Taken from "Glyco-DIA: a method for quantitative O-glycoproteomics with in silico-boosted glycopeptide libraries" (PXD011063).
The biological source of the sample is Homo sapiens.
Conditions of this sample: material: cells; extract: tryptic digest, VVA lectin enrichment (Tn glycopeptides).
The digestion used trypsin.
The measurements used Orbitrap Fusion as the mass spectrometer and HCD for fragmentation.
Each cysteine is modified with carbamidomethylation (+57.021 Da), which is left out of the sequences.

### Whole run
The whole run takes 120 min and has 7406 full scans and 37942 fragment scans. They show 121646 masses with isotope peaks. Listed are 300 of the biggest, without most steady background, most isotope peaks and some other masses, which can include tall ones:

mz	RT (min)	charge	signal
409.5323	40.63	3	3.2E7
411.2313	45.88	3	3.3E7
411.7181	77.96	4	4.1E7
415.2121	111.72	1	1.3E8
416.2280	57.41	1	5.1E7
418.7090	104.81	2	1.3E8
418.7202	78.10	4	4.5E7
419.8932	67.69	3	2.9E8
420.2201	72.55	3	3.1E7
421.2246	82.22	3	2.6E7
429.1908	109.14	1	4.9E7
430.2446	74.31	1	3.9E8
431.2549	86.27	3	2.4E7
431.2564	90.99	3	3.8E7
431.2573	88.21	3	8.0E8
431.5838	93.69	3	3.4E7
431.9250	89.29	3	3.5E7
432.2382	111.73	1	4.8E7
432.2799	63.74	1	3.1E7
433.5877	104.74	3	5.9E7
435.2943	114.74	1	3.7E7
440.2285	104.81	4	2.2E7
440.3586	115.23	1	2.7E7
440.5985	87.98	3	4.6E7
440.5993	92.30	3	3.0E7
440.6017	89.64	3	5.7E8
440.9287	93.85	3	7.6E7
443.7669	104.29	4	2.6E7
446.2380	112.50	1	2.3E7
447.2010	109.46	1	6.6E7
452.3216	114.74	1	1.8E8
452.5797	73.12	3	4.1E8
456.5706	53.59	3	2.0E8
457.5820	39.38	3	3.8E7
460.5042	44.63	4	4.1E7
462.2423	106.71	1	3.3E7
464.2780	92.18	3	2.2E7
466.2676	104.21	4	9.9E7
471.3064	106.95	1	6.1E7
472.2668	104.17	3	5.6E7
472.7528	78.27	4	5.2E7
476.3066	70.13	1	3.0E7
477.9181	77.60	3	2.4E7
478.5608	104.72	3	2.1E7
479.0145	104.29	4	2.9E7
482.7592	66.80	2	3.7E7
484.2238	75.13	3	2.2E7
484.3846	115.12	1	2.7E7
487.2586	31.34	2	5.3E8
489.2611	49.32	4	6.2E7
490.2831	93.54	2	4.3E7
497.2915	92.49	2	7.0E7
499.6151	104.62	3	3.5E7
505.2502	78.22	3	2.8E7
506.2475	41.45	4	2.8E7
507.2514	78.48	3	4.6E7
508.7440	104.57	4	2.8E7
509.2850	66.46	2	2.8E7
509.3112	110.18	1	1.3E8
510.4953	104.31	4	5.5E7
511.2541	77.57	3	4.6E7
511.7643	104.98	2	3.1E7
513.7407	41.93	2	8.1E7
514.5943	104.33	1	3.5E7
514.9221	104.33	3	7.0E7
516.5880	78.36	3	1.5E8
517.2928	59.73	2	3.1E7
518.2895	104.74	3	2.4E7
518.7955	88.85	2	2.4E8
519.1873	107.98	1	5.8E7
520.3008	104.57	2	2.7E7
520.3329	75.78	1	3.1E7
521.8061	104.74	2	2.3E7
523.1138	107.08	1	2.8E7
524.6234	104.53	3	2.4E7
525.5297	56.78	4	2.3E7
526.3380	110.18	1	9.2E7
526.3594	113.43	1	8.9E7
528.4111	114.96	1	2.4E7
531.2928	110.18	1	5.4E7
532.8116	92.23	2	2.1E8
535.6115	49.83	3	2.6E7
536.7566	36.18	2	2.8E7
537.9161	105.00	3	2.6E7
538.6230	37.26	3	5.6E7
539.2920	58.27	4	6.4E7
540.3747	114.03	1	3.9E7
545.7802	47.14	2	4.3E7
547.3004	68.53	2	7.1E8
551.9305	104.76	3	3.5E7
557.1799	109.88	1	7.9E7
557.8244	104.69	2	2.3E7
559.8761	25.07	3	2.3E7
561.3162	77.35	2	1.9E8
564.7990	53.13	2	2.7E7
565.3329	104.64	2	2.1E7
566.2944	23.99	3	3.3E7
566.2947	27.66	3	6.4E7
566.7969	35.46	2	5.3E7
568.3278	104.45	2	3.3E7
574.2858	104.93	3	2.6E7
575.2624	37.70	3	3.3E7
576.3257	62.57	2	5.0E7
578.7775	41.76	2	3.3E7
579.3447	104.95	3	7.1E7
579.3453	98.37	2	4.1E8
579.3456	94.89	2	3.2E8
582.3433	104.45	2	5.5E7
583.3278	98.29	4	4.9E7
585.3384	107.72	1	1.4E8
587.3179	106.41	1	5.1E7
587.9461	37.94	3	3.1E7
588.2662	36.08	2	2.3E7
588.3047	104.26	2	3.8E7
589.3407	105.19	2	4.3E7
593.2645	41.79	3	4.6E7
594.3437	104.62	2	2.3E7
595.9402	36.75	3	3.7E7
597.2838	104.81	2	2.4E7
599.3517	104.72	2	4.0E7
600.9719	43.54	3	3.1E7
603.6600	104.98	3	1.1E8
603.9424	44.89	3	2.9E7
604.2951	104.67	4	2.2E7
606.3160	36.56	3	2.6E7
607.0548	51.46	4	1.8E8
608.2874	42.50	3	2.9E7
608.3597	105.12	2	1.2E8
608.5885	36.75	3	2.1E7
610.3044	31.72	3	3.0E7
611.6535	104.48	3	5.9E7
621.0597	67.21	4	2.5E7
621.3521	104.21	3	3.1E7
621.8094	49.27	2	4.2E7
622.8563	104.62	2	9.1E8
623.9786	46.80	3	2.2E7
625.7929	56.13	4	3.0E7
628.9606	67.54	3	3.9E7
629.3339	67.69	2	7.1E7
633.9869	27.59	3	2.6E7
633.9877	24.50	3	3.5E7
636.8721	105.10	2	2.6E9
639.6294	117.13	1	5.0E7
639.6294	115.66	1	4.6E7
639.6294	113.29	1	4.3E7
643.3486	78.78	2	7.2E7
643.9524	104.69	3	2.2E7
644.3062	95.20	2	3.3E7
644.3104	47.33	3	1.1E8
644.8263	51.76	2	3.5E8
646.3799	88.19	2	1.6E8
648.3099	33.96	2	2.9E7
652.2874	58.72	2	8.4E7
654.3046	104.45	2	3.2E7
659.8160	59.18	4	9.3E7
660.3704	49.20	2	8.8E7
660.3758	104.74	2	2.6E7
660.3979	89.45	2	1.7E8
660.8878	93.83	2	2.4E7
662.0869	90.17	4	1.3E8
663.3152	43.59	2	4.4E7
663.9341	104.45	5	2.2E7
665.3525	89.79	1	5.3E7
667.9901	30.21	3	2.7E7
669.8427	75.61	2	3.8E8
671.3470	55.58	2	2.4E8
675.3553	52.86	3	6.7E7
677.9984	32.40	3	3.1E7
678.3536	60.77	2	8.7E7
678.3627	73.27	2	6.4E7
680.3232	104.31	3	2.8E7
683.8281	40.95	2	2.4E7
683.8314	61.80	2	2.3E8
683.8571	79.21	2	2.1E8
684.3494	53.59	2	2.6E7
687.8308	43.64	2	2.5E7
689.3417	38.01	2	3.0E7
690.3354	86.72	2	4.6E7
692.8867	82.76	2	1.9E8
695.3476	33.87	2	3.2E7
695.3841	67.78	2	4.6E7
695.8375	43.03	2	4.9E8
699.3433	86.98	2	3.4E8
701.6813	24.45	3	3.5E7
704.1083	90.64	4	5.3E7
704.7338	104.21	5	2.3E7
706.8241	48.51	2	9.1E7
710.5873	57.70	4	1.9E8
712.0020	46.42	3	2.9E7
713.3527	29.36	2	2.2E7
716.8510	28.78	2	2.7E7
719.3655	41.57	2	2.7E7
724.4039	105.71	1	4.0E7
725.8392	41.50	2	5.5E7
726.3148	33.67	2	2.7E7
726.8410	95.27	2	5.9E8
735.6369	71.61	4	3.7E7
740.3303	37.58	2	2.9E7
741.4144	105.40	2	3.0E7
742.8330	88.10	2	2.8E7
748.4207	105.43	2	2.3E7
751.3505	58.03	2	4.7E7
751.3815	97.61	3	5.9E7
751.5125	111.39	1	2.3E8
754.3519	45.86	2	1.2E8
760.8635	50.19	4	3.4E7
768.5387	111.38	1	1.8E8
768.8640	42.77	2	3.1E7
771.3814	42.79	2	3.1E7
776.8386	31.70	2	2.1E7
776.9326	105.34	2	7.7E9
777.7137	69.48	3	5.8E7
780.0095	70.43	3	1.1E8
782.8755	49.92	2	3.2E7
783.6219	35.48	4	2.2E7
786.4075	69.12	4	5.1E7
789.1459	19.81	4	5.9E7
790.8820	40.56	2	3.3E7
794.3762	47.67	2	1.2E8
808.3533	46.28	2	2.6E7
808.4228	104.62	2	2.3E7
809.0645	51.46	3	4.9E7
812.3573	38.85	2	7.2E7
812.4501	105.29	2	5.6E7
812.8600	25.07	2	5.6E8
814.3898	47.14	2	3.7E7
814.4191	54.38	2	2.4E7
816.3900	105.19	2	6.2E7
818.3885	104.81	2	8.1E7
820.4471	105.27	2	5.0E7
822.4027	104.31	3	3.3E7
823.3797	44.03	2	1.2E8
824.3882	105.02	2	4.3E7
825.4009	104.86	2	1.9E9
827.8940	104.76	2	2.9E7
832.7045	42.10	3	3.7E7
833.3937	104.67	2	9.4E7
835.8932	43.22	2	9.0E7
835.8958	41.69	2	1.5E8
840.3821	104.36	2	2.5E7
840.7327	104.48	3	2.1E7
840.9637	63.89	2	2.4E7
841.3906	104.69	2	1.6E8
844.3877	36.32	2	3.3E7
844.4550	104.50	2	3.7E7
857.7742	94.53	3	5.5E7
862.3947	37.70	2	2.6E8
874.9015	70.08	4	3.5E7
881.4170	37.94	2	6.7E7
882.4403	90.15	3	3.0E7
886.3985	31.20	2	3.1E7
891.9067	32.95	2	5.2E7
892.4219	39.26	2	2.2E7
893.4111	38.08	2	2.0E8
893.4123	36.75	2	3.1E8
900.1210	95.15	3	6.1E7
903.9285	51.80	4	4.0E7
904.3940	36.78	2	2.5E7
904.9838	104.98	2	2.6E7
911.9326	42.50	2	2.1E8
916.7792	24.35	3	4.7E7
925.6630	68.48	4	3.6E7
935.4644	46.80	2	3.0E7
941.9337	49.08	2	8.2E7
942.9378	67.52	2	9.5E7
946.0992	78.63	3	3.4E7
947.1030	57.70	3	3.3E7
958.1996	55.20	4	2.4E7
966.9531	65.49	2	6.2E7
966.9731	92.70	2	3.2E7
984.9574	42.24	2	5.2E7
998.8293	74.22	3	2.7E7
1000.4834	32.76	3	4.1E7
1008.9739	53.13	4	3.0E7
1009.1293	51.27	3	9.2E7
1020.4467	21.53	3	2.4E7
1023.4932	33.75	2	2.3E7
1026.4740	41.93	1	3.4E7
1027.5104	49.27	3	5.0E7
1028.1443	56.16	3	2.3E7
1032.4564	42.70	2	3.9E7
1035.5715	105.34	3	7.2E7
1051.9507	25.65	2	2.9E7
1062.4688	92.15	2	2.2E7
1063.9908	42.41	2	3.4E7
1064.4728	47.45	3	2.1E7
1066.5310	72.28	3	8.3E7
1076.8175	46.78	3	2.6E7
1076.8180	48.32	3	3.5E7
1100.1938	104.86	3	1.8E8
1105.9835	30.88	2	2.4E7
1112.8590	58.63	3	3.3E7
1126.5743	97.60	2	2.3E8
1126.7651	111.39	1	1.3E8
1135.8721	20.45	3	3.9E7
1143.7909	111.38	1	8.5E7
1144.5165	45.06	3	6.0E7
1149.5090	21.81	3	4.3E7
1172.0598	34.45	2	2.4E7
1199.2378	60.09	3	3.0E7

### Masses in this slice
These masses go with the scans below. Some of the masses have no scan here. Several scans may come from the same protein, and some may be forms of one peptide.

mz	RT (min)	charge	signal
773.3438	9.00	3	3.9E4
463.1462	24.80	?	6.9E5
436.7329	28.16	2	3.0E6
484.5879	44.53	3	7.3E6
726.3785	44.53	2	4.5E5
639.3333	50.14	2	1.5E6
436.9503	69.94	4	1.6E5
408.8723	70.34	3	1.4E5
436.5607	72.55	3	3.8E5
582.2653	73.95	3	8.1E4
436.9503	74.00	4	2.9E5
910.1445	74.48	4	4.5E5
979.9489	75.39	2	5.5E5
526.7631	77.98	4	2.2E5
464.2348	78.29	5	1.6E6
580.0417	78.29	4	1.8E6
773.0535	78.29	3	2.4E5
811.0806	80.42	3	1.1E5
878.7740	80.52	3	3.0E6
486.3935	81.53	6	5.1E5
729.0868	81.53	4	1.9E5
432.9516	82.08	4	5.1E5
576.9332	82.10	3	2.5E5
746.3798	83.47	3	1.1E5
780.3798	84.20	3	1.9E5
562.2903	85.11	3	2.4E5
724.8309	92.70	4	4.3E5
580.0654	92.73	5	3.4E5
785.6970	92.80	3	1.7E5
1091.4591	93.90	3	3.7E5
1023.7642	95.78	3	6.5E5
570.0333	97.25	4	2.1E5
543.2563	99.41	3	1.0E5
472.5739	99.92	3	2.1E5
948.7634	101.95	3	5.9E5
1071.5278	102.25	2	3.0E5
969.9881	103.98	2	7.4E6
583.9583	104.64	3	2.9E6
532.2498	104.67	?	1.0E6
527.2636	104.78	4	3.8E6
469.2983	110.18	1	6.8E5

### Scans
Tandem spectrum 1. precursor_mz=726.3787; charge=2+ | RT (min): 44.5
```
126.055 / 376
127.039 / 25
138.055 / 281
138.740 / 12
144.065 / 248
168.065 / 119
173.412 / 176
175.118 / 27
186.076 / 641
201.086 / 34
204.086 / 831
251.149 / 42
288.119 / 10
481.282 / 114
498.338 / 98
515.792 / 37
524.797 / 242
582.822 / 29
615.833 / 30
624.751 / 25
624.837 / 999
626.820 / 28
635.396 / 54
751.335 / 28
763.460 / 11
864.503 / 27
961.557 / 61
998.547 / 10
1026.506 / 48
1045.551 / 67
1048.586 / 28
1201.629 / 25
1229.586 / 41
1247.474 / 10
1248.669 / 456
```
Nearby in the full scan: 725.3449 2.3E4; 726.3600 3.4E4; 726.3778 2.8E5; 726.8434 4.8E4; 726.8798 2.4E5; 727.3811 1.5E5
Top hit: AESPTQHPLLR and O-linked sugar of composition HexNAc1 (+203.079 Da), position not fixed by the fragments (very likely)
Protein: Transmembrane protein 132E (TMEM132E, Q6IEE7)
Peak annotations:
138.055: HexNAc fragment oxonium
144.065: HexNAc fragment oxonium
168.065: HexNAc-2H2O oxonium
175.118: y1
186.076: HexNAc-H2O oxonium
201.086: b2
204.086: HexNAc oxonium
288.119: b3
481.282: y8(2+)
498.338: y4
515.792: y9-H2O(2+)
524.797: y9(2+)
624.837: Y0(2+)
635.396: y5
751.335: b7
763.460: y6
864.503: y7
961.557: y8
1048.586: y9
1248.669: Y0

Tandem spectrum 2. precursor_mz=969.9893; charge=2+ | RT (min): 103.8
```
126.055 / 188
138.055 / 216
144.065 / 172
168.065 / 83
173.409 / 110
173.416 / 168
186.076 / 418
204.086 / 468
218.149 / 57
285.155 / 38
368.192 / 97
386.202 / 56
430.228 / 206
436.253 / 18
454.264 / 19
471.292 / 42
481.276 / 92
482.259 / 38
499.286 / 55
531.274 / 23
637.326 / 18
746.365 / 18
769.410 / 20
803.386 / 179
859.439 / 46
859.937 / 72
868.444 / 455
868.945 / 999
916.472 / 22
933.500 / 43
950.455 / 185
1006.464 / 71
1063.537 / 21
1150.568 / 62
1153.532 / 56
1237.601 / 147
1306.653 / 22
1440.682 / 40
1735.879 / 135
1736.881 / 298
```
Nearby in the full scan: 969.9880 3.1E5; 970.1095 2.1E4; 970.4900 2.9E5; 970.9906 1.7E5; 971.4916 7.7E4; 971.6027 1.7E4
Top hit: LGNTISSLFGGGTTPDAK plus O-linked sugar of composition HexNAc1 (+203.079 Da), site not determined (very likely)
Protein: Hypoxia up-regulated protein 1 (HYOU1, Q9Y4L1)
Peak annotations:
138.055: HexNAc fragment oxonium
144.065: HexNAc fragment oxonium
168.065: HexNAc-2H2O oxonium
186.076: HexNAc-H2O oxonium
204.086: HexNAc oxonium
218.149: y2
285.155: b3
368.192: b4-H2O
386.202: b4
430.228: y4
471.292: a5
481.276: b5-H2O
482.259: b5-NH3
499.286: b5
531.274: y5
746.365: y8
769.410: b8-NH3
803.386: y9
868.444: Y0(2+)
916.472: b9-NH3
933.500: b9
950.455: y10
1063.537: y11
1150.568: y12
1237.601: y13
1306.653: b14
1735.879: Y0

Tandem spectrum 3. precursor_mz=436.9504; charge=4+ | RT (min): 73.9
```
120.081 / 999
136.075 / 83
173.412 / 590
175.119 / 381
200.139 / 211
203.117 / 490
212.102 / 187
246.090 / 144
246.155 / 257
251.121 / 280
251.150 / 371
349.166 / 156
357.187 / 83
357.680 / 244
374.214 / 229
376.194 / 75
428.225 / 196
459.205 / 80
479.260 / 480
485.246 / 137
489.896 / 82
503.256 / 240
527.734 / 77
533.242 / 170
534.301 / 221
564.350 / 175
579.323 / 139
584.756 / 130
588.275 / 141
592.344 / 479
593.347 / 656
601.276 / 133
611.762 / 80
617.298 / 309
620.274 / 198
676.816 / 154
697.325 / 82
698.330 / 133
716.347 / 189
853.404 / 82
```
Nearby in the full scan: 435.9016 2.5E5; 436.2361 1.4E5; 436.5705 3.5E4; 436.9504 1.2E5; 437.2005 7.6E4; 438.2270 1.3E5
Top hit: FMNLANHHAM[+15.9949]WNSR (near certain)
Protein: Proteasome adapter and scaffold protein ECM29 (ECPAS, Q5VYK3)
Peak annotations:
120.081: imm(F)
175.119: y1
251.121: a2
376.194: y3
459.205: y7(2+)
527.734: y8(2+)
533.242: y13(3+)
584.756: y9(2+)
588.275: y10-CH4SO(2+)
611.762: y10-NH3(2+)
620.274: y10(2+)
676.816: y11(2+)
716.347: y6-CH4SO
853.404: y7-CH4SO
Probably mixed in: IHIDLPNEQAR, charge 3, m/z 435.90; its peaks: y2 246.155, b2 251.150, y3 374.214, b4 479.260, y4 503.256, b5 592.344, y5 617.298

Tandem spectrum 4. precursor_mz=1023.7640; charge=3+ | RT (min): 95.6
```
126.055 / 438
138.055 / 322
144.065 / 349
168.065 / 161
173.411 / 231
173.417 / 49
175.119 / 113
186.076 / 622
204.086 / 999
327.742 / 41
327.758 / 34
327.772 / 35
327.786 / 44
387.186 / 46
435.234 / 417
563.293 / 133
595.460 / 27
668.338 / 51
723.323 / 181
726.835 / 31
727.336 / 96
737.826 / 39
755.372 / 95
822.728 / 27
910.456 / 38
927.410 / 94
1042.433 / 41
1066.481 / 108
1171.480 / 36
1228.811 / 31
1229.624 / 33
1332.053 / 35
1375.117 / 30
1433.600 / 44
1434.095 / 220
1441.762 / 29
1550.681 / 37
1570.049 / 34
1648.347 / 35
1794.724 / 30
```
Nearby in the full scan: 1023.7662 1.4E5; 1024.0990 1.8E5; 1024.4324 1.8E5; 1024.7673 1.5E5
Top hit: FGPPPTASPGYSDEYEEDGFCQPYR with O-linked sugar of composition HexNAc1 (+203.079 Da); the site is not settled (very likely)
Protein: Inactive tyrosine-protein kinase transmembrane receptor ROR1 (ROR1, Q01973)
Peak annotations:
138.055: HexNAc fragment oxonium
144.065: HexNAc fragment oxonium
168.065: HexNAc-2H2O oxonium
175.119: y1
186.076: HexNAc-H2O oxonium
204.086: HexNAc oxonium
435.234: y3
563.293: y4
668.338: b7
723.323: y5
755.372: b8
927.410: y7
1042.433: y8
1171.480: y9
1433.600: Y0(2+)

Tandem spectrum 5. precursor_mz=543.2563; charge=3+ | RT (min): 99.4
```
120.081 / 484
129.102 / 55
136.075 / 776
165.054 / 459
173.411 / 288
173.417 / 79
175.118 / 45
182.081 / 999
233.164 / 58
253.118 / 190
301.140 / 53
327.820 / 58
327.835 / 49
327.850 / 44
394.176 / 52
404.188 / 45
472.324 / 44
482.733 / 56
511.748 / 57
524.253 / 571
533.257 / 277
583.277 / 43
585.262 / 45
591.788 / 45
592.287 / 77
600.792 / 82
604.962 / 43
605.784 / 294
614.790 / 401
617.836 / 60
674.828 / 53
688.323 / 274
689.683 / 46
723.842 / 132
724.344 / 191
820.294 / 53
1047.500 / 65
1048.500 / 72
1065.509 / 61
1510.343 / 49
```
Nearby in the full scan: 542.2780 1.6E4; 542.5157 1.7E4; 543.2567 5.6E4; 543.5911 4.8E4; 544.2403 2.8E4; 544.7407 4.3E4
Top hit: FIHNSHDLTYFAY (very likely)
Protein: TBC1 domain family member 4 (TBC1D4, O60343)
Peak annotations:
120.081: imm(F)
136.075: imm(Y)
182.081: y1
233.164: a2
253.118: y2
482.733: b8(2+)
524.253: b9-H2O(2+)
533.257: b9(2+)
605.784: b10-H2O(2+)
614.790: b10(2+)
688.323: b11(2+)
723.842: b12(2+)
724.344: b12(2+)+i
1047.500: b9-H2O
1048.500: b9-H2O+i
1065.509: b9

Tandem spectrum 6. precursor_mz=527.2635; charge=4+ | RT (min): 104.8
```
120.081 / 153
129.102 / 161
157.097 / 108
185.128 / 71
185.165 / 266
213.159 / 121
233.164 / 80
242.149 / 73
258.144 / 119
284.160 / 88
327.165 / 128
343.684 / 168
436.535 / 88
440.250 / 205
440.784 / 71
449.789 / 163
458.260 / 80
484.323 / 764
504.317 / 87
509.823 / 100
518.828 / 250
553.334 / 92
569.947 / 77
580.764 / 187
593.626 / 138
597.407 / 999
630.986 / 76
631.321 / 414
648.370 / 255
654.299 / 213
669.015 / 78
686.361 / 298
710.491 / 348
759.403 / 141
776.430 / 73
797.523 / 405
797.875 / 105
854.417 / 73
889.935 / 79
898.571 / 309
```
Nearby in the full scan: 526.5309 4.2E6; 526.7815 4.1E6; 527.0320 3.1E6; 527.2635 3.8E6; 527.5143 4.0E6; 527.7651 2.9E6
Top hit: HFSNHATHVEFLPVEWR (toss-up)
Protein: Phospholipase DDHD1 (DDHD1, Q8NEL9), if the peptide is right
Peak annotations:
120.081: imm(F)
343.684: y5(2+)
436.535: b11(3+)
580.764: b10(2+)
654.299: b11(2+)
686.361: y5

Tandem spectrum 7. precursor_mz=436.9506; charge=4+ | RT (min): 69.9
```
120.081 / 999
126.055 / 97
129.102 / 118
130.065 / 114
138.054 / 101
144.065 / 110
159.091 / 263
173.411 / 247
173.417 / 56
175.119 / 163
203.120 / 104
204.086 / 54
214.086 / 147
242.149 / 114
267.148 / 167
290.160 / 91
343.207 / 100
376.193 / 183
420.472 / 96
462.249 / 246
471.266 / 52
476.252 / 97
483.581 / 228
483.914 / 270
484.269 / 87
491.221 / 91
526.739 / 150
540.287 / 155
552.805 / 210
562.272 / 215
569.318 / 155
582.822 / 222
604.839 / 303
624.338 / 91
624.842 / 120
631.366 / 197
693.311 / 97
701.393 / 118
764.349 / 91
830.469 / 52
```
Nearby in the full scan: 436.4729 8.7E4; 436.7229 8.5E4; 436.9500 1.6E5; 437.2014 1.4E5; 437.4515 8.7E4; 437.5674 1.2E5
Top hit: FM[+15.9949]NLANHHAMWNSR (very likely)
Protein: Proteasome adapter and scaffold protein ECM29 (ECPAS, Q5VYK3)
Peak annotations:
120.081: imm(F)
159.091: imm(W)
175.119: y1
376.193: y3
491.221: b8(2+)
526.739: b9(2+)
562.272: y4
693.311: y5
764.349: y6

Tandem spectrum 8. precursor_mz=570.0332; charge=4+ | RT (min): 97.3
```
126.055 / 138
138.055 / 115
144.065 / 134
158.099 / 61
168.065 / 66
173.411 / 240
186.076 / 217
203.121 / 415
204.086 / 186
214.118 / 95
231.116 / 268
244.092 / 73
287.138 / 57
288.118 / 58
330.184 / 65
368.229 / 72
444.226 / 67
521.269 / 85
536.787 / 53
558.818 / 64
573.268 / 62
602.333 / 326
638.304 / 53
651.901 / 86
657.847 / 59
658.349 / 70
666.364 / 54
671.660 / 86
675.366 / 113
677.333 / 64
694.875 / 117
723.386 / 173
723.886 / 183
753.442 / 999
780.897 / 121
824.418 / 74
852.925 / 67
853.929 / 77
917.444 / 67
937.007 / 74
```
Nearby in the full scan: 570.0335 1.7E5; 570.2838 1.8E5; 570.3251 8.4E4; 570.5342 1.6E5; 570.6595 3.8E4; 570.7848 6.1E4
Top hit: MVVNEGSDGGQSVYHVHLHVL (near certain)
Protein: Adenosine 5'-monophosphoramidase HINT1 (HINT1, P49773)
Peak annotations:
203.121: a2
231.116: b2
330.184: b3
368.229: y3
444.226: b4
558.818: y9(2+)
573.268: b5
602.333: y10(2+)
657.847: y11-NH3(2+)
658.349: y11-NH3(2+)+i
666.364: y11(2+)
694.875: y12(2+)
723.386: y13(2+)
723.886: y13(2+)+i
780.897: y14(2+)
824.418: y15(2+)
852.925: y16(2+)
917.444: y17(2+)

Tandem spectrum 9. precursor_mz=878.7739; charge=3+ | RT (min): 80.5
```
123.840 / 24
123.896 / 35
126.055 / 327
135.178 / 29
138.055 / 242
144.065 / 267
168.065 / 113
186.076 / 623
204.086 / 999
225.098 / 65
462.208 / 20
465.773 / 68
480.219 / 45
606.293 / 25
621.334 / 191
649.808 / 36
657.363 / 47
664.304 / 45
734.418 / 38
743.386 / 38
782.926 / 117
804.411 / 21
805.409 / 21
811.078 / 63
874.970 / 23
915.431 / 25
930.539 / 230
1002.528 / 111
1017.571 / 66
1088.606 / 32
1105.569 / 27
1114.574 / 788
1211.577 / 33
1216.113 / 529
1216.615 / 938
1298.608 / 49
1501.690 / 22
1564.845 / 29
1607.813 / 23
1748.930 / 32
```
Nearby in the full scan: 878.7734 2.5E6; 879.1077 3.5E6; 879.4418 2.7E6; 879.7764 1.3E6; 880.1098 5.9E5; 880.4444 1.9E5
Top hit: SHPASPSPPGPQASPVLPVSYR, carrying O-linked sugar of composition HexNAc2 (+406.159 Da) at an undetermined site (very likely)
Protein: Transmembrane protein 132E (TMEM132E, Q6IEE7)
Peak annotations:
138.055: HexNAc fragment oxonium
144.065: HexNAc fragment oxonium
168.065: HexNAc-2H2O oxonium
186.076: HexNAc-H2O oxonium
204.086: HexNAc oxonium
225.098: b2
462.208: b5-H2O
465.773: y8(2+)
480.219: b5
606.293: b13(2+)
621.334: y5
649.808: b14(2+)
657.363: y12(2+)
664.304: b7
734.418: y6
743.386: Y0(3+)
782.926: y15(2+)
804.411: b17(2+)
811.078: Y1(3+)
874.970: y17(2+)
915.431: b10
930.539: y8
1002.528: y20(2+)
1017.571: y9
1088.606: y10
1114.574: Y0(2+)
1211.577: b13
1216.113: Y1(2+)
1216.615: Y1(2+)+i
1298.608: b14
1564.845: y15
1607.813: b17
1748.930: y17

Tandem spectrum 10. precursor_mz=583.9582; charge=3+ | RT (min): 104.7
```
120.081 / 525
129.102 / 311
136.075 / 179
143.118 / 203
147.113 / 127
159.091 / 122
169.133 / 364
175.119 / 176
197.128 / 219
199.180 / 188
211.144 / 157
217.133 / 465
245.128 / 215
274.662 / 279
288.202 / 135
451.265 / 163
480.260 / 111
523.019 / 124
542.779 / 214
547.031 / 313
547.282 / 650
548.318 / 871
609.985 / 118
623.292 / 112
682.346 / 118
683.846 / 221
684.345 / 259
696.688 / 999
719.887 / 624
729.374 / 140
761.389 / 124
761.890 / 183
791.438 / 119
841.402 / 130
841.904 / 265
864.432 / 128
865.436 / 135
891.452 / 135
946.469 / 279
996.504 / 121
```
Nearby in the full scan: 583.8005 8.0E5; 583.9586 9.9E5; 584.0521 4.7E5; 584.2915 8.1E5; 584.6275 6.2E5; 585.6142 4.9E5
Top hit: ISFSLSGSGANYFMIR (very likely)
Protein: Cadherin-related family member 2 (CDHR2, Q9BYE9)
Peak annotations:
120.081: imm(F)
136.075: imm(Y)
175.119: y1
288.202: y2
548.318: b5
729.374: y5
761.389: b8-H2O

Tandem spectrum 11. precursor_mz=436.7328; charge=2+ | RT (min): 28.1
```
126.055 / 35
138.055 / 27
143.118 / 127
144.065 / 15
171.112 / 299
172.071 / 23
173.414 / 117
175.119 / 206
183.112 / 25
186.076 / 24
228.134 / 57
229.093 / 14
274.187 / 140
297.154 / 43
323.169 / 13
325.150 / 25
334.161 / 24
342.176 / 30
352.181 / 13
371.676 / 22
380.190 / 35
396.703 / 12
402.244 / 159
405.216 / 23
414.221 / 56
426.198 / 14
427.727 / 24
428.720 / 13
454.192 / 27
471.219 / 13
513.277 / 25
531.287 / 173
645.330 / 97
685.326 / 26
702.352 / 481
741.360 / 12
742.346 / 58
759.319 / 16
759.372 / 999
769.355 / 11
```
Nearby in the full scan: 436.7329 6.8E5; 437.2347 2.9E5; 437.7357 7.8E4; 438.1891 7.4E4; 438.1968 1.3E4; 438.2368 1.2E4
Top hit: LGGGGDLGAR (near certain)
Protein: Transmembrane protein 200B (TMEM200B, Q69YZ2)
Peak annotations:
143.118: a2
171.112: b2
172.071: int(GGG)
175.119: y1
228.134: b3
229.093: int(GGGG)
323.169: y7(2+)
342.176: b5
371.676: y9-NH3(2+)
380.190: y9(2+)
427.727: p-H2O(2+)
513.277: y5-H2O
531.287: y5
645.330: y7
685.326: y8-NH3
702.352: y8
741.360: y9-H2O
742.346: y9-NH3
759.372: y9

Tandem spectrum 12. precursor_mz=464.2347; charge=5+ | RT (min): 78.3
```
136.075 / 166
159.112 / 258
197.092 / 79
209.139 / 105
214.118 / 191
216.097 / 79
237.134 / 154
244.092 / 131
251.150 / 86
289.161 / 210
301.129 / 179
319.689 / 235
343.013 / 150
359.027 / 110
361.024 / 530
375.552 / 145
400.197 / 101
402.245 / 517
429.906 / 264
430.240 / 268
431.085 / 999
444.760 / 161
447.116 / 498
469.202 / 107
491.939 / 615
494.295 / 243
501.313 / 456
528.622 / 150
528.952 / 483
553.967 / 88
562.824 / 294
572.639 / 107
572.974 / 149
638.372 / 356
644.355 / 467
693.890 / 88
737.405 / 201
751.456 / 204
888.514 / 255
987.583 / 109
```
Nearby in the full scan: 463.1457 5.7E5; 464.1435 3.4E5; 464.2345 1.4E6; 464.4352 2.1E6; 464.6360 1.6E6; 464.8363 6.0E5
Top hit: VNEGSDGGQSVYHVHLHVLGGR (near certain)
Protein: Adenosine 5'-monophosphoramidase HINT1 (HINT1, P49773)
Peak annotations:
136.075: imm(Y)
197.092: b2-NH3
209.139: int(HV-CO)
214.118: b2
216.097: int(QS)
237.134: int(HV)
244.092: int(NE)
251.150: int(HL)
289.161: y3
301.129: int(YH)
319.689: y6(2+)
375.552: y10(3+)
400.197: int(VYH)
402.245: y4
429.906: y11(3+)
430.240: y11(3+)+i
444.760: y8(2+)
469.202: b5-H2O
491.939: y13(3+)
494.295: y9(2+)
501.313: y5
562.824: y10(2+)
572.639: y16(3+)
572.974: y16(3+)+i
638.372: y6
644.355: y11(2+)
693.890: y12(2+)
737.405: y13(2+)
751.456: y7
888.514: y8
987.583: y9

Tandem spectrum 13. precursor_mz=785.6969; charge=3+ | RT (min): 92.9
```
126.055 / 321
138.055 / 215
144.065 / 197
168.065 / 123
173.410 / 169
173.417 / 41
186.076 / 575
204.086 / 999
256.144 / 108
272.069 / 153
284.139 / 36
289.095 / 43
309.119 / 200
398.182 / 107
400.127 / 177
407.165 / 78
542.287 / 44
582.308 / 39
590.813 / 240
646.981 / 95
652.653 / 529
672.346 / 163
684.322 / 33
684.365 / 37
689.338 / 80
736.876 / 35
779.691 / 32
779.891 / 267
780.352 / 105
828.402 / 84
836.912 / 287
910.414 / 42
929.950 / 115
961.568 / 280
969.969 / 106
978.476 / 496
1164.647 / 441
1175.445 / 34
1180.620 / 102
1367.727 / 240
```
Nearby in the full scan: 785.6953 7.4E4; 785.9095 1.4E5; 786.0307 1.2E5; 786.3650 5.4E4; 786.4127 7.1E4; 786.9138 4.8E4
Top hit: [-17.0265]-QCQPWNSQYPHTHTFTALR (very likely)
Protein: Inactive tyrosine-protein kinase transmembrane receptor ROR1 (ROR1, Q01973)
Peak annotations:
272.069: b2
398.182: int(PWN)
400.127: b3
542.287: y9(2+)
590.813: y10(2+)
652.653: y16(3+)
672.346: y11(2+)
779.691: p-H2O(3+)
779.891: y13(2+)
828.402: y14-NH3(2+)
836.912: y14(2+)
929.950: y15(2+)
969.969: y16-NH3(2+)
978.476: y16(2+)
1175.445: b9
1180.620: y10

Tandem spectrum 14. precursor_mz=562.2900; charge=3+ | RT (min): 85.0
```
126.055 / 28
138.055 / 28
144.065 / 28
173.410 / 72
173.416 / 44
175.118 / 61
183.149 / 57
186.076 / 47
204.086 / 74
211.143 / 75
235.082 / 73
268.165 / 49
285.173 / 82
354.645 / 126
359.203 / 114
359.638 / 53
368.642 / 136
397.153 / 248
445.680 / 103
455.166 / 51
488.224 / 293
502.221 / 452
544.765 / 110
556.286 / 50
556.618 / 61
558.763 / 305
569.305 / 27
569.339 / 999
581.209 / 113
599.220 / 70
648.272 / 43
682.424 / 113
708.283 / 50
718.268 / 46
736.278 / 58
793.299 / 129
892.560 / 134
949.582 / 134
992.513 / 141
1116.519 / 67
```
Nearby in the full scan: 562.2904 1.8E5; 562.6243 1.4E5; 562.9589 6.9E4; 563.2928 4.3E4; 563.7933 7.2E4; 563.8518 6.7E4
Top hit: HD[-18.0106]GYGSHGPLLPLPSR (very likely)
Protein: Heterogeneous nuclear ribonucleoprotein L-like (HNRNPLL, Q8WVV9)
Peak annotations:
175.118: y1
183.149: int(PL-CO)
211.143: int(PL)
235.082: b2
268.165: int(GPL)
285.173: y5(2+)
359.203: y3
359.638: b7-H2O(2+)
368.642: b7(2+)
397.153: b8(2+)
445.680: b9(2+)
455.166: b4
502.221: b10(2+)
556.286: p-H2O(3+)
556.618: p-NH3(3+)
558.763: b11(2+)
569.339: y5
581.209: b6-H2O
599.220: b6
682.424: y6
708.283: a7
718.268: b7-H2O
736.278: b7
793.299: b8
892.560: y8
949.582: y9
1116.519: b11

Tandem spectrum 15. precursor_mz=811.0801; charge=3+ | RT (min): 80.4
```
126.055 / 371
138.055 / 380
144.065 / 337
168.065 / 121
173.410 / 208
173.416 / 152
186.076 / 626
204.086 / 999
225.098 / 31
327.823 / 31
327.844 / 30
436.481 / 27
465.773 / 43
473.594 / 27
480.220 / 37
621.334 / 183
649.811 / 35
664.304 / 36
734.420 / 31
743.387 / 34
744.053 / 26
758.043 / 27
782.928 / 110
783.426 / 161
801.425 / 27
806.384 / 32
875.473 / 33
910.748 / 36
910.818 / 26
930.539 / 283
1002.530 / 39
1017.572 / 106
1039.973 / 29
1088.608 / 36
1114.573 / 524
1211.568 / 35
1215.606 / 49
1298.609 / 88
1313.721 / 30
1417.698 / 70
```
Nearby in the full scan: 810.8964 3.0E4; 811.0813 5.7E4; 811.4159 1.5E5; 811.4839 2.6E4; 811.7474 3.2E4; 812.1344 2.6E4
Top hit: SHPASPSPPGPQASPVLPVSYR + O-linked sugar of composition HexNAc1 (+203.079 Da) (site open) (very likely)
Protein: Transmembrane protein 132E (TMEM132E, Q6IEE7)
Peak annotations:
138.055: HexNAc fragment oxonium
144.065: HexNAc fragment oxonium
168.065: HexNAc-2H2O oxonium
186.076: HexNAc-H2O oxonium
204.086: HexNAc oxonium
225.098: b2
465.773: y8(2+)
480.220: b5
621.334: y5
649.811: b14(2+)
664.304: b7
734.420: y6
743.387: Y0(3+)
782.928: y15(2+)
783.426: y15(2+)+i
930.539: y8
1002.530: y20(2+)
1017.572: y9
1088.608: y10
1114.573: Y0(2+)
1211.568: b13
1298.609: b14
1313.721: y12

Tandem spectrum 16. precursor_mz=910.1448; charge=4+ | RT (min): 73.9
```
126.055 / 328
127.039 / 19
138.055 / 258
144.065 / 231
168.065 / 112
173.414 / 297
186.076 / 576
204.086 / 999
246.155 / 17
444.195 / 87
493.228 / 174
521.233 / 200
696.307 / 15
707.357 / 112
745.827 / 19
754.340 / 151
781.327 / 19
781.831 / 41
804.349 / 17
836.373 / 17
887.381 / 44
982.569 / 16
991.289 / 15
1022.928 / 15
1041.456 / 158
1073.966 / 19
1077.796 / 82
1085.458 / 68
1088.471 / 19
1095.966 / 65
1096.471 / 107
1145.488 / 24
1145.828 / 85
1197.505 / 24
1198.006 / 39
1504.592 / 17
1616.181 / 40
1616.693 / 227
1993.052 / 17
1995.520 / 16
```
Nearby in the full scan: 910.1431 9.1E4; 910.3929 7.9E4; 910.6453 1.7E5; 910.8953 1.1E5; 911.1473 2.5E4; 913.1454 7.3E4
Top hit: no reliable match

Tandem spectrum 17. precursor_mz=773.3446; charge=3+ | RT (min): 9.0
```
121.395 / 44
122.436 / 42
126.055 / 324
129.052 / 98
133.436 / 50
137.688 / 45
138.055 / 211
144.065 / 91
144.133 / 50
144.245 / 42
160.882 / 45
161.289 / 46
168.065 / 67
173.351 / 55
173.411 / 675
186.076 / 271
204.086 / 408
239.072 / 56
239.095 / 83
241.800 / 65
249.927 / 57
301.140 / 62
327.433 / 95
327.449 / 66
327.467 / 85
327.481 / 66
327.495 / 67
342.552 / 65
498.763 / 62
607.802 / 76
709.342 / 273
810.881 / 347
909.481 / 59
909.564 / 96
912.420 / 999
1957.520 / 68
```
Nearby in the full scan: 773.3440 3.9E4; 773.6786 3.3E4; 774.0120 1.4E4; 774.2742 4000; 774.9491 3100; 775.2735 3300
Top hit: not identified

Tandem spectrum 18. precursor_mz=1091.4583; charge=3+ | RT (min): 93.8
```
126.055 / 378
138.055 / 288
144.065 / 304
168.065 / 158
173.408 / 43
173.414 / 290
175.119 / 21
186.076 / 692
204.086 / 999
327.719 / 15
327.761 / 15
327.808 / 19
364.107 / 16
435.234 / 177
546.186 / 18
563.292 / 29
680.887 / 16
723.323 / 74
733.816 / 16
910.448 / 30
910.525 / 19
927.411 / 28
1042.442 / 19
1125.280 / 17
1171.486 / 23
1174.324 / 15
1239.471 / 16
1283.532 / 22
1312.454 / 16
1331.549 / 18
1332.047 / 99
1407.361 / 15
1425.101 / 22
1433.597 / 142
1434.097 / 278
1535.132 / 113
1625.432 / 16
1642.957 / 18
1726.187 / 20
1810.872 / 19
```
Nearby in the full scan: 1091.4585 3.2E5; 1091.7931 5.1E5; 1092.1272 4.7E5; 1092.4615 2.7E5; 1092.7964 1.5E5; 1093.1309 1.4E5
Top hit: no peptide assigned

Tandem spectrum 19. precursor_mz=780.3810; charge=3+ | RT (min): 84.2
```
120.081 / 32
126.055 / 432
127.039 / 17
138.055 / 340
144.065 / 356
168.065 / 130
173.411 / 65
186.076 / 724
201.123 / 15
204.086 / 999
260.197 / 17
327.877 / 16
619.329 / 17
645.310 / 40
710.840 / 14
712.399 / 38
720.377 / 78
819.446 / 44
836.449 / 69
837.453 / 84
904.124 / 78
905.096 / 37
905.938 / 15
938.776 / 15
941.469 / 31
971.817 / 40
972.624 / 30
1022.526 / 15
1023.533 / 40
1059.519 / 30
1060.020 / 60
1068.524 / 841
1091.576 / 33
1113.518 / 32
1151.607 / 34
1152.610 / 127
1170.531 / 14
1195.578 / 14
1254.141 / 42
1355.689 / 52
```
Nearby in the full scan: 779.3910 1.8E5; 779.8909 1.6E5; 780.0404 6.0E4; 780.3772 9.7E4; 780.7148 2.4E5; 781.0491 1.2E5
Top hit: IVDRIDNDGDGFVTTEELK with O-linked sugar of composition HexNAc1 (+203.079 Da) (unlocalised) (very likely)
Protein: Reticulocalbin-1 (RCN1, Q15293)
Peak annotations:
120.081: imm(F)
138.055: HexNAc fragment oxonium
144.065: HexNAc fragment oxonium
168.065: HexNAc-2H2O oxonium
186.076: HexNAc-H2O oxonium
201.123: int(VT)
204.086: HexNAc oxonium
260.197: y2
619.329: y5
712.399: b6
720.377: y6
819.446: y7
941.469: b8
1023.533: y9
1068.524: Y0(2+)
1113.518: b10
1170.531: b11
1195.578: y11

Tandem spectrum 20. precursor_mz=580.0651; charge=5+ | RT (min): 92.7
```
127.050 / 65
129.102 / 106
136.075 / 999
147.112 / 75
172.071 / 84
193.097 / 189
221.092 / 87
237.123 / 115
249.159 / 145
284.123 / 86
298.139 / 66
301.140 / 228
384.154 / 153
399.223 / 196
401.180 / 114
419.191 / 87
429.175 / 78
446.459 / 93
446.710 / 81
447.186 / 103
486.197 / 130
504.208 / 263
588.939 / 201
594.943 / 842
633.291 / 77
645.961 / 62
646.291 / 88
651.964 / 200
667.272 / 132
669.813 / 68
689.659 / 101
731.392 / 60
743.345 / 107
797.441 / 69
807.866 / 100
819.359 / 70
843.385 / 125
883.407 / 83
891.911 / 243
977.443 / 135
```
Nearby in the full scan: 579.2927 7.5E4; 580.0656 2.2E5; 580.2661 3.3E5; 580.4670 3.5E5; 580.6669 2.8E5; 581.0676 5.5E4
Top hit: [-17.0265]-QATYGYYLGNPAEFHDSSDHHTFKK (near certain)
Protein: Reticulocalbin-1 (RCN1, Q15293)
Peak annotations:
129.102: y1-H2O
136.075: imm(Y)
147.112: y1
172.071: int(GN)
193.097: int(YG-CO)
221.092: int(YG)
284.123: b3
298.139: int(PAE)
384.154: int(YGY)
399.223: y6(2+)
419.191: a4
429.175: b4-H2O
447.186: b4
486.197: b5-H2O
504.208: b5
594.943: y15(3+)
651.964: y17(3+)
667.272: b6
669.813: y11(2+)
689.659: y18(3+)
743.345: y12(2+)
797.441: y6
807.866: y13(2+)
843.385: y14(2+)
891.911: y15(2+)
977.443: y17(2+)

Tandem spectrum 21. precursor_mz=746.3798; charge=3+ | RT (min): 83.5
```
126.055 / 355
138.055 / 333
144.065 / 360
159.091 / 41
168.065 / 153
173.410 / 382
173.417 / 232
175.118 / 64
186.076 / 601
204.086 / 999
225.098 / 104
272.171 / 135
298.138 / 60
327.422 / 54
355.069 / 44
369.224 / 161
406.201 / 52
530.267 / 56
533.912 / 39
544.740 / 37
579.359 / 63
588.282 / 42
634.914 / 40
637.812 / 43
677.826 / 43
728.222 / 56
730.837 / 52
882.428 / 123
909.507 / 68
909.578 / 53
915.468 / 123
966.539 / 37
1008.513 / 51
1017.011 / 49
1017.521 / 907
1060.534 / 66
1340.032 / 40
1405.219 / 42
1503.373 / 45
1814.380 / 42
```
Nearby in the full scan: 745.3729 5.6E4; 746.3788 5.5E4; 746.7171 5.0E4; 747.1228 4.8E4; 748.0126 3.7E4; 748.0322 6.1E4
Top hit: HSTATVDVAWAQSTPLPPR, carrying O-linked sugar of composition HexNAc1 (+203.079 Da) at an undetermined site (very likely)
Protein: Transmembrane protein 132E (TMEM132E, Q6IEE7)
Peak annotations:
138.055: HexNAc fragment oxonium
144.065: HexNAc fragment oxonium
159.091: imm(W)
168.065: HexNAc-2H2O oxonium
175.118: y1
186.076: HexNAc-H2O oxonium
204.086: HexNAc oxonium
225.098: b2
272.171: y2
369.224: y3
406.201: b8(2+)
579.359: y5
677.826: b13(2+)
882.428: b9
966.539: y9
1017.521: Y0(2+)

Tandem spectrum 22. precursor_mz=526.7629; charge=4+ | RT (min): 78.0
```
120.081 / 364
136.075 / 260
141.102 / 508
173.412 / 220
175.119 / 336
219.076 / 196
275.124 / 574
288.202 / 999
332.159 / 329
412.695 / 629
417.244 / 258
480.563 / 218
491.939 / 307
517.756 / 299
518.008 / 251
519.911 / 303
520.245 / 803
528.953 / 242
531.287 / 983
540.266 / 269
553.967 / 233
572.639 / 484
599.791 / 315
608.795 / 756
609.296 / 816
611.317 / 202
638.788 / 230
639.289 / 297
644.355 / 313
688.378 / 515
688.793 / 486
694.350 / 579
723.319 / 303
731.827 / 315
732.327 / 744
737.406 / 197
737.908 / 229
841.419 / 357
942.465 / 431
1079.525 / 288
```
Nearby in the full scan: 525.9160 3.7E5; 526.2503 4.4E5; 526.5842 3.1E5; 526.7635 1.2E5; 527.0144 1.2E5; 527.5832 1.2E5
Top hit: EGSDGGQSVYHVHLHVLGGR (long shot)
Protein: Adenosine 5'-monophosphoramidase HINT1 (HINT1, P49773), if the peptide is right
Peak annotations:
136.075: imm(Y)
175.119: y1
491.939: y13(3+)
572.639: y16(3+)
644.355: y11(2+)
737.406: y13(2+)
737.908: y13(2+)+i

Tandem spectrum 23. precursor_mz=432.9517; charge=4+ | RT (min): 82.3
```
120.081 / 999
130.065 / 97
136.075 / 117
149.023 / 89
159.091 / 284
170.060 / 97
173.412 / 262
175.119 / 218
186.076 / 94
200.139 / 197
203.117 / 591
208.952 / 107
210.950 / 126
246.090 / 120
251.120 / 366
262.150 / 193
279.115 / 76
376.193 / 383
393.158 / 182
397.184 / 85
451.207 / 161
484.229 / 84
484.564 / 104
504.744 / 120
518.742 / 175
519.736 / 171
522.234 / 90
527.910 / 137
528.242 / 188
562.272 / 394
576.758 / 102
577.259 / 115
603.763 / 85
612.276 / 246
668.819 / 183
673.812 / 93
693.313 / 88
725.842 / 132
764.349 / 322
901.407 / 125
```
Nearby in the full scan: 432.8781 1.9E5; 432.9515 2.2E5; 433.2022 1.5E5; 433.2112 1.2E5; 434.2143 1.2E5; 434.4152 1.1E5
Compared with scan 3, this peptide measures about 15.99 Da lighter. Recurring here: that scan's y1 and y3. Shifted by that mass, divided by the ion's charge: scan 3's y7(2+) to 451.207, y8(2+) to 519.736, y9(2+) to 576.758, y10(2+) to 612.276, y11(2+) to 668.819.
Top hit: FMNLANHHAMWNSR (near certain)
Protein: Proteasome adapter and scaffold protein ECM29 (ECPAS, Q5VYK3)
Peak annotations:
120.081: imm(F)
159.091: imm(W)
175.119: y1
246.090: int(MN)
251.120: a2
262.150: y2
279.115: b2
376.193: y3
393.158: b3
451.207: y7(2+)
484.229: y12(3+)
484.564: y12(3+)+i
518.742: b9(2+)
519.736: y8(2+)
527.910: y13(3+)
528.242: y13(3+)+i
562.272: y4
576.758: y9(2+)
577.259: y9(2+)+i
603.763: y10-NH3(2+)
612.276: y10(2+)
668.819: y11(2+)
693.313: y5
725.842: y12(2+)
764.349: y6
901.407: y7

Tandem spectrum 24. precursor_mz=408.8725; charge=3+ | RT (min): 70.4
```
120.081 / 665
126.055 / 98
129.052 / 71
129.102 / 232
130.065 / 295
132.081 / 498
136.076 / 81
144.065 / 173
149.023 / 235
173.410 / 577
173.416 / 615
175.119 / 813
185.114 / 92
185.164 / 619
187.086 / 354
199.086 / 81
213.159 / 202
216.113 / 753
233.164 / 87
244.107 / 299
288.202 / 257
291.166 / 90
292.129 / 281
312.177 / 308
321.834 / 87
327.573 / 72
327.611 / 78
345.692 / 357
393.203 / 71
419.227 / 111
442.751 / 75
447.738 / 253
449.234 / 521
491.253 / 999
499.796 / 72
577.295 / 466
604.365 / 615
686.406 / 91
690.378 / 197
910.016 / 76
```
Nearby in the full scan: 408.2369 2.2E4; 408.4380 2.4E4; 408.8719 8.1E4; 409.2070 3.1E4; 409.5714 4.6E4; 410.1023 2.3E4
Top hit: GWSGFIQHHR (near certain)
Protein: Zinc finger protein GLI4 (GLI4, P10075)
Peak annotations:
120.081: imm(F)
175.119: y1
216.113: a2
244.107: b2
292.129: int(SGF)
312.177: y2
345.692: y5(2+)
419.227: y6(2+)
447.738: y7(2+)
449.234: y3
491.253: y8(2+)
577.295: y4
690.378: y5

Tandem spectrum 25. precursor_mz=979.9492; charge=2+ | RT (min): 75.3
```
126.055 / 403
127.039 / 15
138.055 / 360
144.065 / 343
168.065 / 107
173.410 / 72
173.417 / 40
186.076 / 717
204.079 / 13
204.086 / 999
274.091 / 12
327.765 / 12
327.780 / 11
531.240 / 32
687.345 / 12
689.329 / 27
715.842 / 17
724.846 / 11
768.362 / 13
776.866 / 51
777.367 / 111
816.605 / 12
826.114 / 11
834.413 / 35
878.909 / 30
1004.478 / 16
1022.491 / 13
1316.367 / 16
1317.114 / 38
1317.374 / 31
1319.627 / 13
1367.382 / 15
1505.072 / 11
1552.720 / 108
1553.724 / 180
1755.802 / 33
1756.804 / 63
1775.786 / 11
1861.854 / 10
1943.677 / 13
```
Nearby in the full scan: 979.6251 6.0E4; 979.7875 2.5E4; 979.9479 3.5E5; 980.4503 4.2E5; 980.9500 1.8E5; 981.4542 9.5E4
Top hit: not identified

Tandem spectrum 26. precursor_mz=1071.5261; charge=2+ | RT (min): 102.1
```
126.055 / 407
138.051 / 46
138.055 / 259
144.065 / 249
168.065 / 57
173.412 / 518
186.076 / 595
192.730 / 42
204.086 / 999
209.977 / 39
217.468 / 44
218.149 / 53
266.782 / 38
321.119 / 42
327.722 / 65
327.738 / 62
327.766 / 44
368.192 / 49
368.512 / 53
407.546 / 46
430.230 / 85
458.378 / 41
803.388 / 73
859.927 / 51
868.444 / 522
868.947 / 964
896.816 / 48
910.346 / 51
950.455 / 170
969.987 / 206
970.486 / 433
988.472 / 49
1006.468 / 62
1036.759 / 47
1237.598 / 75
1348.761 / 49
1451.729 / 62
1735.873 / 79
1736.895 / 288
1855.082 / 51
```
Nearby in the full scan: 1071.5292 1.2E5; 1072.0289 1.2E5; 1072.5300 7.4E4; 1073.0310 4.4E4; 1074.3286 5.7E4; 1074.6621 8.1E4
Top hit: no peptide assigned

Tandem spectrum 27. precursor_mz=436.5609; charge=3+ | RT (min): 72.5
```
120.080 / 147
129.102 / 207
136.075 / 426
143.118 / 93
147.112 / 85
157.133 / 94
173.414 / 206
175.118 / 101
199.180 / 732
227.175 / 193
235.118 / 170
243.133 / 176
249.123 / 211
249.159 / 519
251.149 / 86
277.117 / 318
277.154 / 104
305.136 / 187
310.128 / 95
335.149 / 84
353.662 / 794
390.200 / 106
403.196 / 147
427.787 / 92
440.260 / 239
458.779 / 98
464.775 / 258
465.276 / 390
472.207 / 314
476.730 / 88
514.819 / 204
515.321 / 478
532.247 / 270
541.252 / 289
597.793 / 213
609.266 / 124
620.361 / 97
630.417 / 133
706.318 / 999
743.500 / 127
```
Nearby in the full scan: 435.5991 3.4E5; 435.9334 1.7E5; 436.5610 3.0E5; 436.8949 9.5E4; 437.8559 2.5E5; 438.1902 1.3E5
Top hit: LLEFVPHHCR (near certain)
Protein: Conserved oligomeric Golgi complex subunit 2 (COG2, Q14746)
Peak annotations:
120.080: imm(F)
175.118: y1
199.180: a2
227.175: b2
235.118: int(PH)
243.133: int(LE)
249.123: int(EF-CO)
277.117: int(EF)
305.136: y4(2+)
335.149: y2
353.662: y5(2+)
390.200: int(LEF)
403.196: y6(2+)
472.207: y3
476.730: y7(2+)
532.247: y8-H2O(2+)
541.252: y8(2+)
597.793: y9(2+)
609.266: y4
706.318: y5

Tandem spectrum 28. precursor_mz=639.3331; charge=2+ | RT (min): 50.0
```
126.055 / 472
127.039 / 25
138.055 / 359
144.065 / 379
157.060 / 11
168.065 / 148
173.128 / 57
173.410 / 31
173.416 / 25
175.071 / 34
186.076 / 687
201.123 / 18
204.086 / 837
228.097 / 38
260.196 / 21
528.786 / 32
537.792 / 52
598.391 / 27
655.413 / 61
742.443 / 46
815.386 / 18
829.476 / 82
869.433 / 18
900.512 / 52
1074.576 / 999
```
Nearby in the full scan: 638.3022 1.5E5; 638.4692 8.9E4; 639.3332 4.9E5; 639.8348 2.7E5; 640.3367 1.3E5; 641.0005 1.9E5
Top hit: SSASSGPQILK plus O-linked sugar of composition HexNAc1 (+203.079 Da), site not determined (very likely)
Protein: Integrin alpha-5 (ITGA5, P08648)
Peak annotations:
138.055: HexNAc fragment oxonium
144.065: HexNAc fragment oxonium
157.060: b2-H2O
168.065: HexNAc-2H2O oxonium
175.071: b2
186.076: HexNAc-H2O oxonium
204.086: HexNAc oxonium
228.097: b3-H2O
260.196: y2
537.792: Y0(2+)
598.391: y5
655.413: y6
742.443: y7
815.386: b9
829.476: y8
900.512: y9
1074.576: Y0

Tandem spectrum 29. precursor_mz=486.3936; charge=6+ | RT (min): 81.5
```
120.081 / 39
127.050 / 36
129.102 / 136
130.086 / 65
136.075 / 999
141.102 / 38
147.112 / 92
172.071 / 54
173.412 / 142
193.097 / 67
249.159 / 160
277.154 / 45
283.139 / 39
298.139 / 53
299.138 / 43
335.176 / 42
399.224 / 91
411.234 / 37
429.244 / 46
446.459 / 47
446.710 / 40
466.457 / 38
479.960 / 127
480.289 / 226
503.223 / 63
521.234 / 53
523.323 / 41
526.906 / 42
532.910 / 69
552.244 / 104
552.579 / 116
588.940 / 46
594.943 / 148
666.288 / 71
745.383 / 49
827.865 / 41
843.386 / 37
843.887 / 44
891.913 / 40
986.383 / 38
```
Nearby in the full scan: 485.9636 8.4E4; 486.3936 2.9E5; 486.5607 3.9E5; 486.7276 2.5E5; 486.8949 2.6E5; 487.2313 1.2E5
Against scan 20, the neutral mass is about 17.03 Da heavier. The peaks in common include that scan's y1, y6(2+), y14(2+), y15(2+) and y15(3+). Shifted by that mass: scan 20's b5 to 521.234.
Top hit: QATYGYYLGNPAEFHDSSDHHTFKK (very likely)
Protein: Reticulocalbin-1 (RCN1, Q15293)
Peak annotations:
120.081: imm(F)
129.102: y1-H2O
130.086: y1-NH3
136.075: imm(Y)
147.112: y1
172.071: int(GN)
249.159: int(YL-CO)
277.154: int(YL)
283.139: b3-H2O
298.139: int(PAE)
399.224: y6(2+)
503.223: b5-H2O
521.234: b5
523.323: y4
594.943: y15(3+)
666.288: b6-H2O
843.386: y14(2+)
843.887: y14(2+)+i
891.913: y15(2+)

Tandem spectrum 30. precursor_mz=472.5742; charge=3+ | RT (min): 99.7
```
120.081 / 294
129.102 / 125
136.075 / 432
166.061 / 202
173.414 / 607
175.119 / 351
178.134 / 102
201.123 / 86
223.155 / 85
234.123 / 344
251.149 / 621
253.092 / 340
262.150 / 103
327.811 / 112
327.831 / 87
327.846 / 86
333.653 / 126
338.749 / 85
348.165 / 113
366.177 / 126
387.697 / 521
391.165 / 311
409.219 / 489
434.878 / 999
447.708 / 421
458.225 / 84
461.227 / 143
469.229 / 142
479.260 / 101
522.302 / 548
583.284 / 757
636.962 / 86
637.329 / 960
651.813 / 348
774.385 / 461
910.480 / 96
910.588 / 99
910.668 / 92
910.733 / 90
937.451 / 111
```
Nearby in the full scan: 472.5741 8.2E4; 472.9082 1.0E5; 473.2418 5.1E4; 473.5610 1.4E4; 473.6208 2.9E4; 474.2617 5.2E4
Top hit: LHDLYHDIFSR (near certain)
Protein: Nuclear factor erythroid 2-related factor 3 (NFE2L3, Q9Y4A8)
Peak annotations:
120.081: imm(F)
136.075: imm(Y)
175.119: y1
223.155: a2
251.149: b2
253.092: int(HD)
262.150: y2
348.165: b3-H2O
366.177: b3
387.697: y6(2+)
409.219: y3
434.878: y10(3+)
447.708: b7(2+)
469.229: y7(2+)
479.260: b4
522.302: y4
583.284: y9(2+)
637.329: y5
651.813: y10(2+)
774.385: y6
937.451: y7

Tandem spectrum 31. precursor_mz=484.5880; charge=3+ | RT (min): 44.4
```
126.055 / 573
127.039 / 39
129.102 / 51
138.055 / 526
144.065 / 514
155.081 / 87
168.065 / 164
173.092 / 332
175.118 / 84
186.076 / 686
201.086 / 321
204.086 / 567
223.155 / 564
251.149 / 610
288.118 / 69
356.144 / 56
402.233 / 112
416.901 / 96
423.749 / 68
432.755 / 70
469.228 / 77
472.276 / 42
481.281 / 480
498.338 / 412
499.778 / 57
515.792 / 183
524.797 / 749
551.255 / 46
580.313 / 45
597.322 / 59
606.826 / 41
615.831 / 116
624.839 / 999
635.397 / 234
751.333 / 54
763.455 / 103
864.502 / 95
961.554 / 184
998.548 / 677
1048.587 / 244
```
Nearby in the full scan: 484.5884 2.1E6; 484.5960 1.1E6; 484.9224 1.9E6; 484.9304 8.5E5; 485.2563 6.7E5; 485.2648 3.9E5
Top hit: AESPTQHPLLR with O-linked sugar of composition HexNAc1 (+203.079 Da); the site is not settled (very likely)
Protein: Transmembrane protein 132E (TMEM132E, Q6IEE7)
Peak annotations:
138.055: HexNAc fragment oxonium
144.065: HexNAc fragment oxonium
168.065: HexNAc-2H2O oxonium
173.092: a2
175.118: y1
186.076: HexNAc-H2O oxonium
201.086: b2
204.086: HexNAc oxonium
288.118: b3
423.749: y7-H2O(2+)
432.755: y7(2+)
472.276: y8-H2O(2+)
481.281: y8(2+)
498.338: y4
515.792: y9-H2O(2+)
524.797: y9(2+)
580.313: y10-H2O(2+)
624.839: Y0(2+)
635.397: y5
751.333: b7
763.455: y6
864.502: y7
961.554: y8
1048.587: y9

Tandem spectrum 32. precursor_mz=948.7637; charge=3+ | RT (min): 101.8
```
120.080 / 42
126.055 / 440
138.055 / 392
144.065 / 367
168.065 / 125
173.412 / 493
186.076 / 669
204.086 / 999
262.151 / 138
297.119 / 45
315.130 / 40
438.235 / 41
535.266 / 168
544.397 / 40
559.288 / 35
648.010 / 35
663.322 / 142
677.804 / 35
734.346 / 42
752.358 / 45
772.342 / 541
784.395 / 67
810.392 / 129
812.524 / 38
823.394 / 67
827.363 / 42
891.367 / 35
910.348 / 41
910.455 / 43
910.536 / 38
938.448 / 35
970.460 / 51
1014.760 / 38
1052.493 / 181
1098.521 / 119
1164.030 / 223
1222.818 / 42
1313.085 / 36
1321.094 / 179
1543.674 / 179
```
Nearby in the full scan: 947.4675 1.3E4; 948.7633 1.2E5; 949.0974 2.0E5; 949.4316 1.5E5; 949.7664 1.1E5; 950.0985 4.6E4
Top hit: EANPPTAAAFQPCAYNQFQCLSR with O-linked sugar of composition HexNAc1 (+203.079 Da); the site is not settled (very likely)
Protein: Low-density lipoprotein receptor-related protein 12 (LRP12, Q9Y561)
Peak annotations:
120.080: imm(F)
138.055: HexNAc fragment oxonium
144.065: HexNAc fragment oxonium
168.065: HexNAc-2H2O oxonium
186.076: HexNAc-H2O oxonium
204.086: HexNAc oxonium
262.151: y2
297.119: b3-H2O
315.130: b3
438.235: int(PPTAA)
535.266: y4
559.288: int(PTAAAF)
663.322: y5
734.346: b8-H2O
752.358: b8
772.342: y12(2+)
810.392: y6
823.394: b9
827.363: y13-H2O(2+)
938.448: y7
970.460: b10
1052.493: y8
1098.521: b11
1164.030: y20(2+)
1321.094: Y0(2+)
1543.674: y12

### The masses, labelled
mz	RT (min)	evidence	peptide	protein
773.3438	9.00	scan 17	unknown	-
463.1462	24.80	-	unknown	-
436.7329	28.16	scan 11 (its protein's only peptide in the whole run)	LGGGGDLGAR	TMEM200B (rests on one peptide)
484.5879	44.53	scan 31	AESPTQHPLLR with O-linked sugar of composition HexNAc1 (+203.079 Da) (unlocalised)	TMEM132E
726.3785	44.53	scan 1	AESPTQHPLLR plus O-linked sugar of composition HexNAc1 (+203.079 Da), site not determined	TMEM132E
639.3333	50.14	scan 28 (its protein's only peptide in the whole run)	SSASSGPQILK, carrying O-linked sugar of composition HexNAc1 (+203.079 Da) at an undetermined site	ITGA5 (rests on one peptide)
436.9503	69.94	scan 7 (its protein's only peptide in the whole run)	FM[+15.9949]NLANHHAMWNSR	ECPAS (rests on one peptide)
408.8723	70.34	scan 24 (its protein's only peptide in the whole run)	GWSGFIQHHR	GLI4 (rests on one peptide)
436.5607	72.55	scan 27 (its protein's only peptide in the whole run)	LLEFVPHHCR	COG2 (rests on one peptide)
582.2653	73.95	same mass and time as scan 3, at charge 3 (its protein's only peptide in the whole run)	FMNLANHHAM[+15.9949]WNSR	ECPAS (rests on one peptide)
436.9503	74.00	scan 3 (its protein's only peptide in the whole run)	FMNLANHHAM[+15.9949]WNSR	ECPAS (rests on one peptide)
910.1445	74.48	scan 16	unknown	-
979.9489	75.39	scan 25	unknown	-
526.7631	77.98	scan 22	EGSDGGQSVYHVHLHVLGGR (only a guess)	HINT1, if the peptide is right
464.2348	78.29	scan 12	VNEGSDGGQSVYHVHLHVLGGR	HINT1
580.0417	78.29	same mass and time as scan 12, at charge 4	VNEGSDGGQSVYHVHLHVLGGR	HINT1
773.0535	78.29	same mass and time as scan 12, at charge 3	VNEGSDGGQSVYHVHLHVLGGR	HINT1
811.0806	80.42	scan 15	SHPASPSPPGPQASPVLPVSYR and O-linked sugar of composition HexNAc1 (+203.079 Da), position not fixed by the fragments	TMEM132E
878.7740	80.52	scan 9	SHPASPSPPGPQASPVLPVSYR plus O-linked sugar of composition HexNAc2 (+406.159 Da), site not determined	TMEM132E
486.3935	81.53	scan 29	QATYGYYLGNPAEFHDSSDHHTFKK	RCN1
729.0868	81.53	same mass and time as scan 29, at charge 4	QATYGYYLGNPAEFHDSSDHHTFKK	RCN1
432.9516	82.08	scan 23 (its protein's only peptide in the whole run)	FMNLANHHAMWNSR	ECPAS (rests on one peptide)
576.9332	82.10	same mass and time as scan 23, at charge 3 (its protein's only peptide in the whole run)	FMNLANHHAMWNSR	ECPAS (rests on one peptide)
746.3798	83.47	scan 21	HSTATVDVAWAQSTPLPPR plus O-linked sugar of composition HexNAc1 (+203.079 Da), site not determined	TMEM132E
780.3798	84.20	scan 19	IVDRIDNDGDGFVTTEELK with O-linked sugar of composition HexNAc1 (+203.079 Da) (unlocalised)	RCN1
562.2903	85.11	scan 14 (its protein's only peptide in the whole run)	HD[-18.0106]GYGSHGPLLPLPSR	HNRNPLL (rests on one peptide)
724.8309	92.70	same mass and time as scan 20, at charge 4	[-17.0265]-QATYGYYLGNPAEFHDSSDHHTFKK	RCN1
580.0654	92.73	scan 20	[-17.0265]-QATYGYYLGNPAEFHDSSDHHTFKK	RCN1
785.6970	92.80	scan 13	[-17.0265]-QCQPWNSQYPHTHTFTALR	ROR1
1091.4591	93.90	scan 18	unknown	-
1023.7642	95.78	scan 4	FGPPPTASPGYSDEYEEDGFCQPYR with O-linked sugar of composition HexNAc1 (+203.079 Da) (unlocalised)	ROR1
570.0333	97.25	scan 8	MVVNEGSDGGQSVYHVHLHVL	HINT1
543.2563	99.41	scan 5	FIHNSHDLTYFAY	TBC1D4
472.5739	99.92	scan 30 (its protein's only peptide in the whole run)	LHDLYHDIFSR	NFE2L3 (rests on one peptide)
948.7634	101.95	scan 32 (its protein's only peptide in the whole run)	EANPPTAAAFQPCAYNQFQCLSR with O-linked sugar of composition HexNAc1 (+203.079 Da); the site is not settled	LRP12 (rests on one peptide)
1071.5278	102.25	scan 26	unknown	-
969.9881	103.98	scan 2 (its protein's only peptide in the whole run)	LGNTISSLFGGGTTPDAK with O-linked sugar of composition HexNAc1 (+203.079 Da) (unlocalised)	HYOU1 (rests on one peptide)
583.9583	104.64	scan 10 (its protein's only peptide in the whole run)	ISFSLSGSGANYFMIR	CDHR2 (rests on one peptide)
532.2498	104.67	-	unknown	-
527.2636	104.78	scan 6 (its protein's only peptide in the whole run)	HFSNHATHVEFLPVEWR (uncertain)	DDHD1, if the peptide is right (rests on one peptide)
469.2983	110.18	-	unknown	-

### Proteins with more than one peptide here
- Scans 1, 9, 15, 21 and 31: 3 peptides of Transmembrane protein 132E (TMEM132E, Q6IEE7). These scans cover residues 27-48, 260-270 and 364-382 of its 1074 residues.
- Scans 4 and 13: 2 peptides of Inactive tyrosine-protein kinase transmembrane receptor ROR1 (ROR1, Q01973). These scans cover residues 150-174 and 333-351 of its 937 residues.
- Scans 8 and 12: 2 peptides of Adenosine 5'-monophosphoramidase HINT1 (HINT1, P49773). These scans cover residues 96-119 of its 126 residues. Scan 22 may belong here too.
- Scans 19, 20 and 29: 2 peptides of Reticulocalbin-1 (RCN1, Q15293). These scans cover residues 87-105 and 142-166 of its 331 residues.